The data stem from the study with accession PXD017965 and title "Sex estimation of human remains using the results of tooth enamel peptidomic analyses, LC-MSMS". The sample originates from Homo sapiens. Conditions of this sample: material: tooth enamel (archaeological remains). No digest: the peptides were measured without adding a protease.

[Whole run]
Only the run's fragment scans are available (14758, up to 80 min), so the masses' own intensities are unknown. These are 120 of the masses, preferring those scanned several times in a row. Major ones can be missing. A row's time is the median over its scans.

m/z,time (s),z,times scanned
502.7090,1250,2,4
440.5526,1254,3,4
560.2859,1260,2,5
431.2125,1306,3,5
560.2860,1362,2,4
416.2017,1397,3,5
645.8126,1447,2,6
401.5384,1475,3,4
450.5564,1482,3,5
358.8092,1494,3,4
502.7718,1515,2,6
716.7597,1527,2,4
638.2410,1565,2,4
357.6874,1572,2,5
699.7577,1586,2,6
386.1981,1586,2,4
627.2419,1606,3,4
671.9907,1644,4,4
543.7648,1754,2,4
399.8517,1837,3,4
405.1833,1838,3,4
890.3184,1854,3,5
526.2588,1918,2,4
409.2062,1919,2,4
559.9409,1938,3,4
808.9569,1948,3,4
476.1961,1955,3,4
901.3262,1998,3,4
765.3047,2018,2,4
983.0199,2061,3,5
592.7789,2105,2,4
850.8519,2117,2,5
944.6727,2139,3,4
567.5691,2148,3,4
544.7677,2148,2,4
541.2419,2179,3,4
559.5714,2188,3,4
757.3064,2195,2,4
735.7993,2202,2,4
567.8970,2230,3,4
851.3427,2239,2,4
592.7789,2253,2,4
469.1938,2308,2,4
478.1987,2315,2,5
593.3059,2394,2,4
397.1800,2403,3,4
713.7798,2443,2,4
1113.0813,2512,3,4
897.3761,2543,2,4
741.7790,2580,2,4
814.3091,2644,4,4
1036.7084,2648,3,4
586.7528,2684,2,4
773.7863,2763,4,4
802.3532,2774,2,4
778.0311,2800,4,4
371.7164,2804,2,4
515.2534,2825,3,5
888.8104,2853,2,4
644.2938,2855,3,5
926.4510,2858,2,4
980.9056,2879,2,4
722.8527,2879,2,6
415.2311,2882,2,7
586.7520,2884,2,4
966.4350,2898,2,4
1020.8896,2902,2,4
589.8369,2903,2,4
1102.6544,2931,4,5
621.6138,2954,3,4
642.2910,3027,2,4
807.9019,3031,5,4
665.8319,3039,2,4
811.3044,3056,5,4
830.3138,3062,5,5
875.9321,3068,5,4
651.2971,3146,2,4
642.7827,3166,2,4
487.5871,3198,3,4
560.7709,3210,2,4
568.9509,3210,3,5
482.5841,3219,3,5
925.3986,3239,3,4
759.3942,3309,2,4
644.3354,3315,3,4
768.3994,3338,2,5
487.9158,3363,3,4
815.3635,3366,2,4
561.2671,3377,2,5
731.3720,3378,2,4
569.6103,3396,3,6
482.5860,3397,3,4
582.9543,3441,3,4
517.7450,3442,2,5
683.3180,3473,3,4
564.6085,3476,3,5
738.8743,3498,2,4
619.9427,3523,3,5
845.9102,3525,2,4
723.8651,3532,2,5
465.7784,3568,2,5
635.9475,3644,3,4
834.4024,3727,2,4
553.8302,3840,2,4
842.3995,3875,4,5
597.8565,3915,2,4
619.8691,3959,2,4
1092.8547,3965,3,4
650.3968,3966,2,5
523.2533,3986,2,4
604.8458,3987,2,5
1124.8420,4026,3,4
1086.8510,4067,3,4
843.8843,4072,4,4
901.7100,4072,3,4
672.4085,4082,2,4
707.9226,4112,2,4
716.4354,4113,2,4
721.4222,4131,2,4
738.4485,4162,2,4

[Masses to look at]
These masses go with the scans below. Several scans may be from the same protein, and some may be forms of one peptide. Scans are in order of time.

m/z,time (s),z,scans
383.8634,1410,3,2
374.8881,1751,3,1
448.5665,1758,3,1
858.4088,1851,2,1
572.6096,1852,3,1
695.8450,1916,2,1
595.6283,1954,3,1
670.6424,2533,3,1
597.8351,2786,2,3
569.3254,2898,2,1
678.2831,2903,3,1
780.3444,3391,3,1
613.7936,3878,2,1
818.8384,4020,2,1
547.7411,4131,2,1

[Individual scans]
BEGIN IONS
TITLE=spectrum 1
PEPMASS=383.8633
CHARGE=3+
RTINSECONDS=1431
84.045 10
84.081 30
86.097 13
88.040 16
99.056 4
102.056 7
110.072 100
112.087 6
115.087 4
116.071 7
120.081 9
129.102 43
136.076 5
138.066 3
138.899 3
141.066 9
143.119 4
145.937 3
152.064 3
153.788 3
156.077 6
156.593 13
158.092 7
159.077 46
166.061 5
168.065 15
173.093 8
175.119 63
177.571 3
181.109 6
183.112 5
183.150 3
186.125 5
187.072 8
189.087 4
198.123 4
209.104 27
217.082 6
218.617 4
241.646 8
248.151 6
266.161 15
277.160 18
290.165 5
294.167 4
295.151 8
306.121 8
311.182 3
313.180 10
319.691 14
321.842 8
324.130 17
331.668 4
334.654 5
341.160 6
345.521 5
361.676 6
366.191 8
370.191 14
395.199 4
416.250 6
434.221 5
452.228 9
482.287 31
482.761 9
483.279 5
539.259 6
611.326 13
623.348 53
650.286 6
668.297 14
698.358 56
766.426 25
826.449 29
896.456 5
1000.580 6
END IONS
Suggested sequence: DAHKSEVAHR
Match confidence: near certain, 99%
Protein: Albumin (ALB, P02768)
Ion assignments: 175.119 y1, 156.593 y2(2+), 482.287 y4, 241.646 y4(2+), 611.326 y5, 698.358 y6, 826.449 y7, 321.842 y8(3+), 345.521 y9(3+), 187.072 b2, 324.130 b3, 452.228 b4, 539.259 b5, 668.297 b6, 334.654 b6(2+), 158.092 y1-17, 294.167 y2-18, 295.151 y2-17, 366.191 y3-17, 306.121 b3-18, 650.286 b6-18, 88.040 a1, 159.077 a2, 181.109 internal AH-28, 189.087 internal SE-28, 209.104 internal AH, 217.082 internal SE, 266.161 internal HK, 84.045 immonium E-18, 84.081 immonium K-17, 102.056 immonium E, 110.072 immonium H, 112.087 immonium R-17

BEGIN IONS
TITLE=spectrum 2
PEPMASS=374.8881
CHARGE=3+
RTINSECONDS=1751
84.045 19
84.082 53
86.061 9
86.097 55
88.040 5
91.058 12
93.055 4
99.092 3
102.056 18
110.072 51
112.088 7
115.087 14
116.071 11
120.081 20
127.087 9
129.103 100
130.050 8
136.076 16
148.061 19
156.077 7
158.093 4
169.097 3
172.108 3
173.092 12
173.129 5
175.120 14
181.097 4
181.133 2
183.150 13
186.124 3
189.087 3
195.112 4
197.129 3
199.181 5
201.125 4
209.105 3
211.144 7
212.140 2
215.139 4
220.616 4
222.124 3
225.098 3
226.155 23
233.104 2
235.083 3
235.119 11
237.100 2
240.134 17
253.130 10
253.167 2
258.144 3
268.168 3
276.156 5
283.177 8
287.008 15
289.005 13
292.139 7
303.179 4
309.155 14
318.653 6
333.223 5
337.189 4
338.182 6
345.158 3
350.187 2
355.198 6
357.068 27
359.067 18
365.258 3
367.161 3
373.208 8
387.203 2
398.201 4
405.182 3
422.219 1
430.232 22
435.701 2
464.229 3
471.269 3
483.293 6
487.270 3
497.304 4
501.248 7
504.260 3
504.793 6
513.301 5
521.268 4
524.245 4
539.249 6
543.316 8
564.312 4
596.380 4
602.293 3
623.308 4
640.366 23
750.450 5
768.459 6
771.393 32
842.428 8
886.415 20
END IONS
Suggested sequence: PKEKPLGPKE
Match confidence: near certain, 99%
Protein: Enamelin (ENAM, Q9NRM1)
Ion assignments: 148.061 y1, 276.156 y2, 373.208 y3, 430.232 y4, 543.316 y5, 640.366 y6, 768.459 y7, 513.301 y9(2+), 226.155 b2, 355.198 b3, 483.293 b4, 750.450 b7, 130.050 y1-18, 258.144 y2-18, 504.793 y9-17(2+), 337.189 b3-18, 169.097 b3-18(2+), 268.168 internal PLG, 283.177 internal GPK, 84.045 immonium E-18, 84.082 immonium K-17, 86.097 immonium L/I, 102.056 immonium E

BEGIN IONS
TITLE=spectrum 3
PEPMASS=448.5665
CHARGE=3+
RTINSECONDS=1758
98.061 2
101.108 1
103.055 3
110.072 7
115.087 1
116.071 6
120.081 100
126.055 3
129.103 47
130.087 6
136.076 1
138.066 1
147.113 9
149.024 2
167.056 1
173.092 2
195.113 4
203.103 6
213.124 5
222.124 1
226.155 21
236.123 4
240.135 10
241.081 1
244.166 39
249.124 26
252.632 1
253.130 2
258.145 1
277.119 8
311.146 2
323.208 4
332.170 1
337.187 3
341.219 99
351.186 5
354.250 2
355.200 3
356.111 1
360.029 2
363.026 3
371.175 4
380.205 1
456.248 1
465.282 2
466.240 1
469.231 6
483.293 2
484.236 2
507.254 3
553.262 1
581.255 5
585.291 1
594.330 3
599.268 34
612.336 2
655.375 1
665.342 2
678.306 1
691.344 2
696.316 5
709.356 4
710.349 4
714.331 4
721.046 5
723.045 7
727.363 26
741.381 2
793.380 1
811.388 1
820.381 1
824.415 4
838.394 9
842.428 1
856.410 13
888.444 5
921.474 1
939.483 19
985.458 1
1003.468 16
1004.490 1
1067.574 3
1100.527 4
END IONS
Suggested sequence: FEKPKEEDPPK
Match confidence: near certain, 99%
Protein: Enamelin (ENAM, Q9NRM1)
Ion assignments: 147.113 y1, 244.166 y2, 341.219 y3, 456.248 y4, 585.291 y5, 714.331 y6, 842.428 y7, 939.483 y8, 1067.574 y9, 277.119 b2, 380.205 b6(2+), 888.444 b7, 1003.468 b8, 1100.527 b9, 129.103 y1-18, 130.087 y1-17, 226.155 y2-18, 323.208 y3-18, 696.316 y6-18, 824.415 y7-18, 921.474 y8-18, 985.458 b8-18, 249.124 a2, 195.113 internal PP, 240.135 internal EK-18, 258.145 internal EK, 337.187 internal EKP-18, 354.250 internal KPK, 355.200 internal EKP, 483.293 internal EKPK, 599.268 internal PKEED, 101.108 immonium K, 120.081 immonium F

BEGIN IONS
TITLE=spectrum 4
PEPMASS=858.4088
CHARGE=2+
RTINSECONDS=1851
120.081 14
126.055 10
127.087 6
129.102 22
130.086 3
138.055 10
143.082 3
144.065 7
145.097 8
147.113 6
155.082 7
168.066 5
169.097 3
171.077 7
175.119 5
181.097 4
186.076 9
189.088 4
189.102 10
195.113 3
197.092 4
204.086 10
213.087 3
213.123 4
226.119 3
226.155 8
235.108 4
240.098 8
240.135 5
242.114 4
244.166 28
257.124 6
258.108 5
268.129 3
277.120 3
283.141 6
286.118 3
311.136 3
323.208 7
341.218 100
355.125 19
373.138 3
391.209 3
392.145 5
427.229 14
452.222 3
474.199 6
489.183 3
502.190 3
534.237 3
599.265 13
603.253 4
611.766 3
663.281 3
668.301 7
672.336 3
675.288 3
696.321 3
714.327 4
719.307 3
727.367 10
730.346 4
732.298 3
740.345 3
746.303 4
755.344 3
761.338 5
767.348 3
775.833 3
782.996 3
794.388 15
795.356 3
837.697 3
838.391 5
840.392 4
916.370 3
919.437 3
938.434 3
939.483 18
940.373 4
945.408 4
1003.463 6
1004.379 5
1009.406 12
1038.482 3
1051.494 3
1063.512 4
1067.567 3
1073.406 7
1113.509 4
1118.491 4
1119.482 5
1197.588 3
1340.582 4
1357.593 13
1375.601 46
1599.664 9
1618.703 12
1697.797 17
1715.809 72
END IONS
Against scan 3, the neutral mass is about 372.13 Da heavier. Shared peaks include that scan's y1, y2, y3, y6, y8 and y9. Shifted by that mass: that scan's b8 to 1375.601 (b11 here).
Suggested sequence: EQDFEKPKEEDPPK
Match confidence: near certain, 99%
Protein: Enamelin (ENAM, Q9NRM1)
Ion assignments: 147.113 y1, 244.166 y2, 341.218 y3, 714.327 y6, 939.483 y8, 1067.567 y9, 672.336 y11(2+), 258.108 b2, 373.138 b3, 1375.601 b11, 129.102 y1-18, 130.086 y1-17, 226.155 y2-18, 323.208 y3-18, 696.321 y6-18, 240.098 b2-18, 355.125 b3-18, 502.190 b4-18, 1113.509 b9-18, 1357.593 b11-18, 1715.809 parent, 392.145 internal DFE, 599.265 internal PKEED, 120.081 immonium F

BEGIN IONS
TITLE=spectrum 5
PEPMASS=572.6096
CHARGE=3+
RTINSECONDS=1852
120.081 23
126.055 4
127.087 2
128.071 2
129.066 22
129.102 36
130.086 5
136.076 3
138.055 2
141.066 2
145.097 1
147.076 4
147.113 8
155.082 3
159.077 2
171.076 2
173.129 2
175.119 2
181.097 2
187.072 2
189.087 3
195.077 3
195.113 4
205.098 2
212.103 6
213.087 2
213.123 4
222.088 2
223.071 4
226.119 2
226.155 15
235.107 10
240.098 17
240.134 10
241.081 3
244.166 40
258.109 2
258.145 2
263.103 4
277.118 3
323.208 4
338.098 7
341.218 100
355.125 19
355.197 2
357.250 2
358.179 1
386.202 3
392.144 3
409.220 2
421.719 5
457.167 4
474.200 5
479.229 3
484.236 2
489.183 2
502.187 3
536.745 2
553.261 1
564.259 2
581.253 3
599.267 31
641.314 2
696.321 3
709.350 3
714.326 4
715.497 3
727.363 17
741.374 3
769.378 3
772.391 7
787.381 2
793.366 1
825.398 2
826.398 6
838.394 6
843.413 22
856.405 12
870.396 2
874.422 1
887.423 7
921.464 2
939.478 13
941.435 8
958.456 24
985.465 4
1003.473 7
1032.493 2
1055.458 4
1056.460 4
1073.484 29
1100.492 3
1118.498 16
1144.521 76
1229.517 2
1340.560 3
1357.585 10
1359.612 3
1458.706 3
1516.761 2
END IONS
Same neutral mass as scan 4, in a different charge state and at about the same time. The peaks in common include that scan's b2, y1, y2, y3, y6 and y8.
Suggested sequence: EQDFEKPKEEDPPK
Match confidence: near certain, 99%
Protein: Enamelin (ENAM, Q9NRM1)
Ion assignments: 147.113 y1, 244.166 y2, 341.218 y3, 714.326 y6, 421.719 y7(2+), 939.478 y8, 1458.706 y12, 258.109 b2, 129.102 y1-18, 130.086 y1-17, 226.155 y2-18, 323.208 y3-18, 696.321 y6-18, 825.398 y7-17, 921.464 y8-18, 240.098 b2-18, 241.081 b2-17, 355.125 b3-18, 985.465 b8-17, 1357.585 b11-18, 355.197 internal EKP, 392.144 internal DFE, 599.267 internal PKEED, 120.081 immonium F

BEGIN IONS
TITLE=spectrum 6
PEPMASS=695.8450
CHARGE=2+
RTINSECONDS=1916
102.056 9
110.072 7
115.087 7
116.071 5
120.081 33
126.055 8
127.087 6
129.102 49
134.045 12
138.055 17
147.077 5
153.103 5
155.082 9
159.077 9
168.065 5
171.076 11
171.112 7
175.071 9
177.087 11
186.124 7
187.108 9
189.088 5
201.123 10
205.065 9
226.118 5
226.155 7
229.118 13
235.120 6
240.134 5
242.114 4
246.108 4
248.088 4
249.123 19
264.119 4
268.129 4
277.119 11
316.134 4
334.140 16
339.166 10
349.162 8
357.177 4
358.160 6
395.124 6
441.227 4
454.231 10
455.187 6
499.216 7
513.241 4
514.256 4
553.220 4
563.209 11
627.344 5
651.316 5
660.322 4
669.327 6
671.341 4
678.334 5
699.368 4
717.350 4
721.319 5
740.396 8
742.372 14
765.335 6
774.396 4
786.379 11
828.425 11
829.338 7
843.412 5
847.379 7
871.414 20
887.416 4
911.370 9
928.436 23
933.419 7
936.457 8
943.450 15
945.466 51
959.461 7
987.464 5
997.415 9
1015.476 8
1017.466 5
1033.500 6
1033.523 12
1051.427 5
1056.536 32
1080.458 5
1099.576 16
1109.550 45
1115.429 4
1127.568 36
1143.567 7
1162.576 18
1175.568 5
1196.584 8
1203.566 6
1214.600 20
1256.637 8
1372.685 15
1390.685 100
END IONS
Suggested sequence: LDELRDEGKASSA
Match confidence: near certain, 99%
Protein: Albumin (ALB, P02768)
Ion assignments: 177.087 y2, 264.119 y3, 1033.523 y10, 1162.576 y11, 229.118 b2, 358.160 b3, 627.344 b5, 742.372 b6, 871.414 b7, 928.436 b8, 1056.536 b9, 1127.568 b10, 1214.600 b11, 651.316 b12(2+), 159.077 y2-18, 246.108 y3-18, 1109.550 b10-18, 1196.584 b11-18, 201.123 a2, 1099.576 a10, 1390.685 parent, 102.056 immonium E

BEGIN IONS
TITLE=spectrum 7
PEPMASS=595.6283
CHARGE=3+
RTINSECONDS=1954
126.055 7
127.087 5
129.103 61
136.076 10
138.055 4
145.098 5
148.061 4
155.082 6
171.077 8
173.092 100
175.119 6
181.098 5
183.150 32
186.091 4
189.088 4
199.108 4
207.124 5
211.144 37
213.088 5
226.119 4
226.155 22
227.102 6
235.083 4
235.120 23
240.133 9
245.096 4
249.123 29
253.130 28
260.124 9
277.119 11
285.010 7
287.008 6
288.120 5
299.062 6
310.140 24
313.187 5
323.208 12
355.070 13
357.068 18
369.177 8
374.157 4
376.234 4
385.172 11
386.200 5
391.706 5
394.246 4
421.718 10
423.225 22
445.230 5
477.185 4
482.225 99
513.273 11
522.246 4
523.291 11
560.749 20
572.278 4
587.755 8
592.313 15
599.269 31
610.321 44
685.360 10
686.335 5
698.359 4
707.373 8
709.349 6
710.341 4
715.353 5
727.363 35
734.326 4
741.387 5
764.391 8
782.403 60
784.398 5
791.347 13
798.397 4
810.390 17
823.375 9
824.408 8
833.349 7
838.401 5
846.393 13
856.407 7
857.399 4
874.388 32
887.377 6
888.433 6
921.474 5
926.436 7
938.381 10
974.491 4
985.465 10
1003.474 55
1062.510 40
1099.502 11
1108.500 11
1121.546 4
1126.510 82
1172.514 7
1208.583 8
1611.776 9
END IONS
Against scan 3, this peptide measures about 441.19 Da heavier. Recurring here: scan 3's b2, b7 and b8. Moved by the same mass: that scan's y2 to 685.360 (y7 here), y3 to 782.403 (y8 here).
Suggested sequence: FEKPKEEDPPKAESPG
Match confidence: very likely, 90%
Protein: Enamelin (ENAM, Q9NRM1)
Ion assignments: 173.092 y2, 260.124 y3, 685.360 y7, 782.403 y8, 391.706 y8(2+), 277.119 b2, 888.433 b7, 1003.474 b8, 155.082 y2-18, 764.391 y8-18, 810.390 y15-18(2+), 741.387 b6-18, 985.465 b8-18, 798.397 b14-17(2+), 249.123 a2, 288.120 internal AES, 310.140 internal DPP, 323.208 internal PPK, 385.172 internal AESP, 394.246 internal PPKA, 523.291 internal PPKAE, 599.269 internal PKEED, 610.321 internal PPKAES

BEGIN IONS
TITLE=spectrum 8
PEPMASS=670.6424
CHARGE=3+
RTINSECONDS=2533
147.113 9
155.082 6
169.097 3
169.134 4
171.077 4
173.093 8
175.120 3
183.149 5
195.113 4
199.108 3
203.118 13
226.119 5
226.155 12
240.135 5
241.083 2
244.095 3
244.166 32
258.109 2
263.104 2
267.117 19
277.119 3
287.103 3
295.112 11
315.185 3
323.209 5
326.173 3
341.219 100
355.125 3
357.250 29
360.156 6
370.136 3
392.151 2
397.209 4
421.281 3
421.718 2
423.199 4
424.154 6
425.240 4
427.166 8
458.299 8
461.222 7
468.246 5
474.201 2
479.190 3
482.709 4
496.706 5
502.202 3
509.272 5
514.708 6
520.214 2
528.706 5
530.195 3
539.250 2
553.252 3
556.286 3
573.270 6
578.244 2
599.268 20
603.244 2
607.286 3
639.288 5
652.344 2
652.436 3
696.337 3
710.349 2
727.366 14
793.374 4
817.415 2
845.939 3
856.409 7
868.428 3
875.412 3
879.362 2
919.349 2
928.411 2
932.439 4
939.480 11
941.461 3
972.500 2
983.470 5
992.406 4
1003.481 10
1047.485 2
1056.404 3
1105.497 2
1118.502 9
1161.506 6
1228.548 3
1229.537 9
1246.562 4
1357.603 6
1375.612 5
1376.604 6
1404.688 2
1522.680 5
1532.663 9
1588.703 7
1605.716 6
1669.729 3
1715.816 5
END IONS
Compared with scan 5, the neutral mass is about 294.10 Da heavier. Shared peaks include that scan's y1, y2, y3, y7(2+) and y8.
Suggested sequence: M[+15.9949]FEQDFEKPKEEDPPK
Match confidence: very likely, 90%
Protein: Enamelin (ENAM, Q9NRM1)
Ion assignments: 147.113 y1, 244.166 y2, 341.219 y3, 421.718 y7(2+), 939.480 y8, 1715.816 y14, 295.112 b2, 424.154 b3, 226.155 y2-18, 323.209 y3-18, 360.156 b3-64, 603.244 b5-64, 1605.716 b13-64, 267.117 a2, 599.268 internal PKEED

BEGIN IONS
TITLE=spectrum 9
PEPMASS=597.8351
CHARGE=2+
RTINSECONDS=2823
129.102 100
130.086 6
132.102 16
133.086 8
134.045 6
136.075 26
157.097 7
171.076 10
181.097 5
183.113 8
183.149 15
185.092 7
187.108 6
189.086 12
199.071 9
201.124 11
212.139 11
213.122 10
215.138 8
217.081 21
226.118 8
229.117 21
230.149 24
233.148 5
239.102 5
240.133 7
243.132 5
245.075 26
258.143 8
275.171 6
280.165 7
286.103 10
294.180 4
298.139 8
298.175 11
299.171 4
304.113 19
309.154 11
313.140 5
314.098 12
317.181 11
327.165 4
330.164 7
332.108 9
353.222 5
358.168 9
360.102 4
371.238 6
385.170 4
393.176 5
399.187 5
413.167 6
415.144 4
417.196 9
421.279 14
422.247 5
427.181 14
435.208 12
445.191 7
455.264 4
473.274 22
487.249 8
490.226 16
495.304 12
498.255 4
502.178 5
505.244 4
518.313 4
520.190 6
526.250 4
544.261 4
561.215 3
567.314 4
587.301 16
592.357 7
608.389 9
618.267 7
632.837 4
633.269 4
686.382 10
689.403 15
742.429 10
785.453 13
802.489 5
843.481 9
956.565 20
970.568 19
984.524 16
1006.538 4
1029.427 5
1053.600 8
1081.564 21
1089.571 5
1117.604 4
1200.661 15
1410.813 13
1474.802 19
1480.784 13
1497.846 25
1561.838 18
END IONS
Suggested sequence: IPQRLPPPGYG
Match confidence: near certain, 99%
Protein: Enamelin (ENAM, Q9NRM1)
Ion assignments: 239.102 y2, 393.176 y4, 490.226 y5, 984.524 y9, 1081.564 y10, 495.304 b4, 608.389 b5, 353.222 b6(2+), 802.489 b7, 956.565 b9, 785.453 b7-17, 183.149 a2, 136.075 immonium Y

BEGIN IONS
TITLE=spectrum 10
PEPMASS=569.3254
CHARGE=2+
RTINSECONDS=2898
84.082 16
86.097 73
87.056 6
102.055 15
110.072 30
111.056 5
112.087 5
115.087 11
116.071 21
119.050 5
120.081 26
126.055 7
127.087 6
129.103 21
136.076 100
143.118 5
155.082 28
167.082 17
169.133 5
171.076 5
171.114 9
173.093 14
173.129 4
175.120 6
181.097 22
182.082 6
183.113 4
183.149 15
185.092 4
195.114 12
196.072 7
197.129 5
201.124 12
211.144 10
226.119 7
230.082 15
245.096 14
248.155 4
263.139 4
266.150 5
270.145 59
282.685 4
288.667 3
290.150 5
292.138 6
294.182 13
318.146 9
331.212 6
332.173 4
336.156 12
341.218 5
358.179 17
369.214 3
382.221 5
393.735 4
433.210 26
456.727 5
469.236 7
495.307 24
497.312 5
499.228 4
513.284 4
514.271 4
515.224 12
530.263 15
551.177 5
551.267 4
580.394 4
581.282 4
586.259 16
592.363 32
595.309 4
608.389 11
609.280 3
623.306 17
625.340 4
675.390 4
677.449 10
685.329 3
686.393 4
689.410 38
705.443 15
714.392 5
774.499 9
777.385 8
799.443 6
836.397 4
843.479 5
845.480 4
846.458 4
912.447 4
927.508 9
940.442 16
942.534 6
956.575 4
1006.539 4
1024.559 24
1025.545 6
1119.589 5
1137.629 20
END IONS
Against scan 9, the neutral mass is about 57.02 Da lighter. Recurring here: scan 9's b4, b5 and b9. Shifted by that mass: that scan's y2 to 182.082 (y1 here), y4 to 336.156 (y3 here), y5 to 433.210 (y4 here), y9 to 927.508 (y8 here), y10 to 1024.559 (y9 here).
Suggested sequence: IPQRLPPPGY
Match confidence: near certain, 99%
Protein: Enamelin (ENAM, Q9NRM1)
Ion assignments: 182.082 y1, 336.156 y3, 433.210 y4, 530.263 y5, 799.443 y7, 927.508 y8, 1024.559 y9, 211.144 b2, 495.307 b4, 608.389 b5, 705.443 b6, 956.575 b9, 318.146 y3-18, 183.149 a2, 580.394 a5, 677.449 a6, 382.221 internal PQR, 689.410 internal PQRLPP, 86.097 immonium L/I, 112.087 immonium R-17, 136.076 immonium Y

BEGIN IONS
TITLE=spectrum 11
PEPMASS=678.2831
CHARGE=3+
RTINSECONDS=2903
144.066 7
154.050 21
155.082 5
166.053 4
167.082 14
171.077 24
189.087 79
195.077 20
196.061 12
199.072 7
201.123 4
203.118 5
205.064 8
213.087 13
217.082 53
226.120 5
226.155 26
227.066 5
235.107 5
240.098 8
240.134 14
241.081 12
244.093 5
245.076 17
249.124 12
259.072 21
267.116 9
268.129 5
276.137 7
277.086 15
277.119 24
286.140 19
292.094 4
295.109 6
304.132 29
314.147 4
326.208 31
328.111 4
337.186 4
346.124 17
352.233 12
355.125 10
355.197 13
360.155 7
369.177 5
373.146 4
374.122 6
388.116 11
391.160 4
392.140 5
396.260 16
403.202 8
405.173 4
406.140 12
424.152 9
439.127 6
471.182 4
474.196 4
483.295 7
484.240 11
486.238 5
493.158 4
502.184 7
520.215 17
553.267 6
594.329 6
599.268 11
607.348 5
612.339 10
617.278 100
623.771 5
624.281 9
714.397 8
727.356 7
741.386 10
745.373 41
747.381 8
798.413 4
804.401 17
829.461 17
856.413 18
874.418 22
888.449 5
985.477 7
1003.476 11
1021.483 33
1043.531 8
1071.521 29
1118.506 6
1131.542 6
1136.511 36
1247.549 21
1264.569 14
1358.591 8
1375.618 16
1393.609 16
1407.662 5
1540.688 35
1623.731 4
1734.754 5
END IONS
Suggested sequence: SEEM[+15.9949]FEQDFEKPKEED
Match confidence: near certain, 99%
Protein: Enamelin (ENAM, Q9NRM1)
Ion assignments: 617.278 y5, 745.373 y6, 874.418 y7, 1021.483 y8, 1136.511 y9, 1264.569 y10, 1393.609 y11, 1540.688 y12, 217.082 b2, 346.124 b3, 493.158 b4, 245.076 y2-18, 374.122 y3-18, 599.268 y5-18, 727.356 y6-18, 856.413 y7-18, 1003.476 y8-18, 1118.506 y9-18, 1247.549 y10-17, 624.281 y10-17(2+), 199.072 b2-18, 328.111 b3-18, 189.087 a2, 226.155 internal KP, 244.093 internal QD, 249.124 internal FE-28, 259.072 internal EM[+15.9949]-18, 267.116 internal M[+15.9949]F-28, 277.086 internal EM[+15.9949], 277.119 internal FE, 295.109 internal M[+15.9949]F, 337.186 internal EKP-18, 355.197 internal EKP, 391.160 internal QDF, 406.140 internal EM[+15.9949]F-18, 424.152 internal EM[+15.9949]F, 483.295 internal EKPK, 484.240 internal PKEE

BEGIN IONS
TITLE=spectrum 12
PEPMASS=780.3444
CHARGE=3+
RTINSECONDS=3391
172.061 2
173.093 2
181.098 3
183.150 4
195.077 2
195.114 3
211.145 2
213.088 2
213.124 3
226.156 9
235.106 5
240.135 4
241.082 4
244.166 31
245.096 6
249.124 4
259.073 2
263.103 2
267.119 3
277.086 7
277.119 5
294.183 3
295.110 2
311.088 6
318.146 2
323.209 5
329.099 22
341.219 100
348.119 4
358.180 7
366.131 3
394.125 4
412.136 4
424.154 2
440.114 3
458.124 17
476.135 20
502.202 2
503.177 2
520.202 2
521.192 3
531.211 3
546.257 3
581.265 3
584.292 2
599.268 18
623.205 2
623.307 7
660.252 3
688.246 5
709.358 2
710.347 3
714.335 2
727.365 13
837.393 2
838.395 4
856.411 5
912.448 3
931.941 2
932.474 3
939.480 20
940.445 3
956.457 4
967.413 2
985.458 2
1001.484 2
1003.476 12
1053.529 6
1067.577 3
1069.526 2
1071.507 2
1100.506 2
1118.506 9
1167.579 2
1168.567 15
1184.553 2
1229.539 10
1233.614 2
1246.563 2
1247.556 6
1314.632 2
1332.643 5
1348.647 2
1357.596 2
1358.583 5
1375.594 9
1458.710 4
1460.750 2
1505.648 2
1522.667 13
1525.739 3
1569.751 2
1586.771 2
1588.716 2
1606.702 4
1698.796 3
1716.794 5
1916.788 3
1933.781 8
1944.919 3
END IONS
Relative to scan 5, the neutral mass is about 623.20 Da heavier. Recurring here: scan 5's y2, y3, y6, y8 and y12.
Suggested sequence: SEEMFEQDFEKPKEEDPPK
Match confidence: very likely, 90%
Protein: Enamelin (ENAM, Q9NRM1)
Ion assignments: 244.166 y2, 341.219 y3, 714.335 y6, 939.480 y8, 1067.577 y9, 1458.710 y12, 1586.771 y13, 931.941 y15(2+), 226.156 y2-18, 323.209 y3-18, 1569.751 y13-17, 1698.796 y14-17, 520.202 internal FEQD, 599.268 internal PKEED

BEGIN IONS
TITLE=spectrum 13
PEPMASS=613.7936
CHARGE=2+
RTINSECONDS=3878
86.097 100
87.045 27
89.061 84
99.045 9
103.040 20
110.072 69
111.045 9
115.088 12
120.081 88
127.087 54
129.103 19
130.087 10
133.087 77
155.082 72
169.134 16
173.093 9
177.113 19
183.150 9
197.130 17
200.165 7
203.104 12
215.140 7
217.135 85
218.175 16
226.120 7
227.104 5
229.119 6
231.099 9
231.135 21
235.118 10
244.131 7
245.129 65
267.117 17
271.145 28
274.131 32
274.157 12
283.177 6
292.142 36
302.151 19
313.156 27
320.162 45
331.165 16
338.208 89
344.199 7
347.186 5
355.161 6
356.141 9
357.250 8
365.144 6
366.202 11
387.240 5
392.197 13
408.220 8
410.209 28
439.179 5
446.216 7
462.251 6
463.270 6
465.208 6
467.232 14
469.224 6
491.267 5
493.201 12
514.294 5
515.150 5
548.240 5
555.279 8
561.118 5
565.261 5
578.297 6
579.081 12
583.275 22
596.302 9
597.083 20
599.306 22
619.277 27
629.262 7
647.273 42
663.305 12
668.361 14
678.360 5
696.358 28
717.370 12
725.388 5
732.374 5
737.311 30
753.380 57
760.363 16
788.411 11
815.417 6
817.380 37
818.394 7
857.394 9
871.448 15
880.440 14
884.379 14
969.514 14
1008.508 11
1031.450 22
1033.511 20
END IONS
Suggested sequence: GPHM[+15.9949]AHLGPFF
Match confidence: near certain, 99%
Protein: Enamelin (ENAM, Q9NRM1)
Ion assignments: 313.156 y2, 410.209 y3, 467.232 y4, 717.370 y6, 788.411 y7, 155.082 b2, 292.142 b3, 439.179 b4, 647.273 b6, 760.363 b7, 817.380 b8, 392.197 y3-18, 871.448 y8-64, 1008.508 y9-64, 274.131 b3-18, 446.216 b5-64, 583.275 b6-64, 629.262 b6-18, 696.358 b7-64, 753.380 b8-64, 127.087 a2, 619.277 a6, 302.151 internal GPF, 356.141 internal HM[+15.9949]A, 469.224 internal M[+15.9949]AHL, 493.201 internal HM[+15.9949]AH, 86.097 immonium L/I, 110.072 immonium H, 120.081 immonium F

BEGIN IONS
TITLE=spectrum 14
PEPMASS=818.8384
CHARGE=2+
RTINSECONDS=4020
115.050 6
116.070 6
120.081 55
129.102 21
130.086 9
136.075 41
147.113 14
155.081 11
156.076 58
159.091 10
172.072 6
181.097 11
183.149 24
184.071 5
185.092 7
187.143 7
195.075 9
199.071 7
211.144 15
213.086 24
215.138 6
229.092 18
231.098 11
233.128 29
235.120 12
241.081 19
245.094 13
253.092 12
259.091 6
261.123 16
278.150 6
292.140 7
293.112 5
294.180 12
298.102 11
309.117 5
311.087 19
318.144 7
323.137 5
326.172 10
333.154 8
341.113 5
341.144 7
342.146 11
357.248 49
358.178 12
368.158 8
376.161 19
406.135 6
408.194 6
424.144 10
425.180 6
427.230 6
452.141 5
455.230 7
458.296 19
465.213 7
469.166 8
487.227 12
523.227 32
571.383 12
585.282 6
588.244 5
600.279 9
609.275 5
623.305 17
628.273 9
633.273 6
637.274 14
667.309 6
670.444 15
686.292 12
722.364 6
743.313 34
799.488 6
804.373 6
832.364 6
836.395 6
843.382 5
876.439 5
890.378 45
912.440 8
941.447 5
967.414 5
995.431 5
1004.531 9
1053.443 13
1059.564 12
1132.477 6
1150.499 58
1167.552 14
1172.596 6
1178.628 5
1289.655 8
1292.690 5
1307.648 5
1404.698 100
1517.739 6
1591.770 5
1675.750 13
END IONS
Suggested sequence: EEGGNPYFGYFGYH
Match confidence: near certain, 99%
Protein: Enamelin (ENAM, Q9NRM1)
Ion assignments: 156.076 y1, 376.161 y3, 523.227 y4, 686.292 y5, 743.313 y6, 890.378 y7, 1053.443 y8, 1150.499 y9, 259.091 b2, 241.081 b2-18, 298.102 b3-18, 469.166 b5-18, 231.098 a2, 229.092 internal GGN, 368.158 internal YFG, 408.194 internal PYF, 425.180 internal GYFG, 465.213 internal PYFG, 628.273 internal PYFGY, 120.081 immonium F, 136.075 immonium Y

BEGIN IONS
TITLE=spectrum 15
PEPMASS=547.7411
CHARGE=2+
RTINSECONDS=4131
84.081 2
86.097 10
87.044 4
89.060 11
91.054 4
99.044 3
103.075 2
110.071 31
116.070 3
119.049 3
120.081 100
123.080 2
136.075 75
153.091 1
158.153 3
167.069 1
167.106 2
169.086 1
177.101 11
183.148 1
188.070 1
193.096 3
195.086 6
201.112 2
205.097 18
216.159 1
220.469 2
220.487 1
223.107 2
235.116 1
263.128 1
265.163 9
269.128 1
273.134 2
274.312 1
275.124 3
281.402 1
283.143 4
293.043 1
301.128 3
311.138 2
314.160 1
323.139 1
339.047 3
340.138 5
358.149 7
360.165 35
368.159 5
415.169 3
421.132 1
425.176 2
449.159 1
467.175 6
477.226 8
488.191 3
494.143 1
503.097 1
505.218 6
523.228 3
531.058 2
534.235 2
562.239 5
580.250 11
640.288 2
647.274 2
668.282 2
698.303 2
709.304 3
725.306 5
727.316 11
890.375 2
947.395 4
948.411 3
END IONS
Suggested sequence: FGYFGYHGF
Match confidence: near certain, 99%
Protein: Enamelin (ENAM, Q9NRM1)
Ion assignments: 223.107 y2, 360.165 y3, 523.228 y4, 580.250 y5, 727.316 y6, 890.375 y7, 947.395 y8, 205.097 b2, 368.159 b3, 505.218 y4-18, 177.101 a2, 195.086 internal HG, 273.134 internal YH-28, 283.143 internal YF-28, 301.128 internal YH, 311.138 internal YF, 358.149 internal GYH, 415.169 internal GYHG, 110.071 immonium H, 120.081 immonium F, 136.075 immonium Y

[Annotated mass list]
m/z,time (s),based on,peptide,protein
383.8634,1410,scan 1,DAHKSEVAHR,ALB
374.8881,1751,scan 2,PKEKPLGPKE,ENAM
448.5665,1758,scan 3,FEKPKEEDPPK,ENAM
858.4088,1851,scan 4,EQDFEKPKEEDPPK,ENAM
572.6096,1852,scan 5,EQDFEKPKEEDPPK,ENAM
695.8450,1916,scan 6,LDELRDEGKASSA,ALB
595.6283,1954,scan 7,FEKPKEEDPPKAESPG,ENAM
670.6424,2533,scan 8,M[+15.9949]FEQDFEKPKEEDPPK,ENAM
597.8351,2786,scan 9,IPQRLPPPGYG,ENAM
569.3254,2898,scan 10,IPQRLPPPGY,ENAM
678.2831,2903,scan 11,SEEM[+15.9949]FEQDFEKPKEED,ENAM
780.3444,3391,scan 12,SEEMFEQDFEKPKEEDPPK,ENAM
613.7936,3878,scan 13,GPHM[+15.9949]AHLGPFF,ENAM
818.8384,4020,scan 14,EEGGNPYFGYFGYH,ENAM
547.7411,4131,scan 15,FGYFGYHGF,ENAM

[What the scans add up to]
- Scans 1 and 6: 2 peptides of Albumin (ALB, P02768). These scans cover residues 25-34 and 206-218 of its 609 residues.
- Scans 2, 3, 4, 5, 7, 8, 9, 10, 11, 12, 13, 14 and 15: 12 peptides of Enamelin (ENAM, Q9NRM1). These scans cover residues 68-78, 176-186, 193-208, 216-239 and 436-445 of its 1142 residues.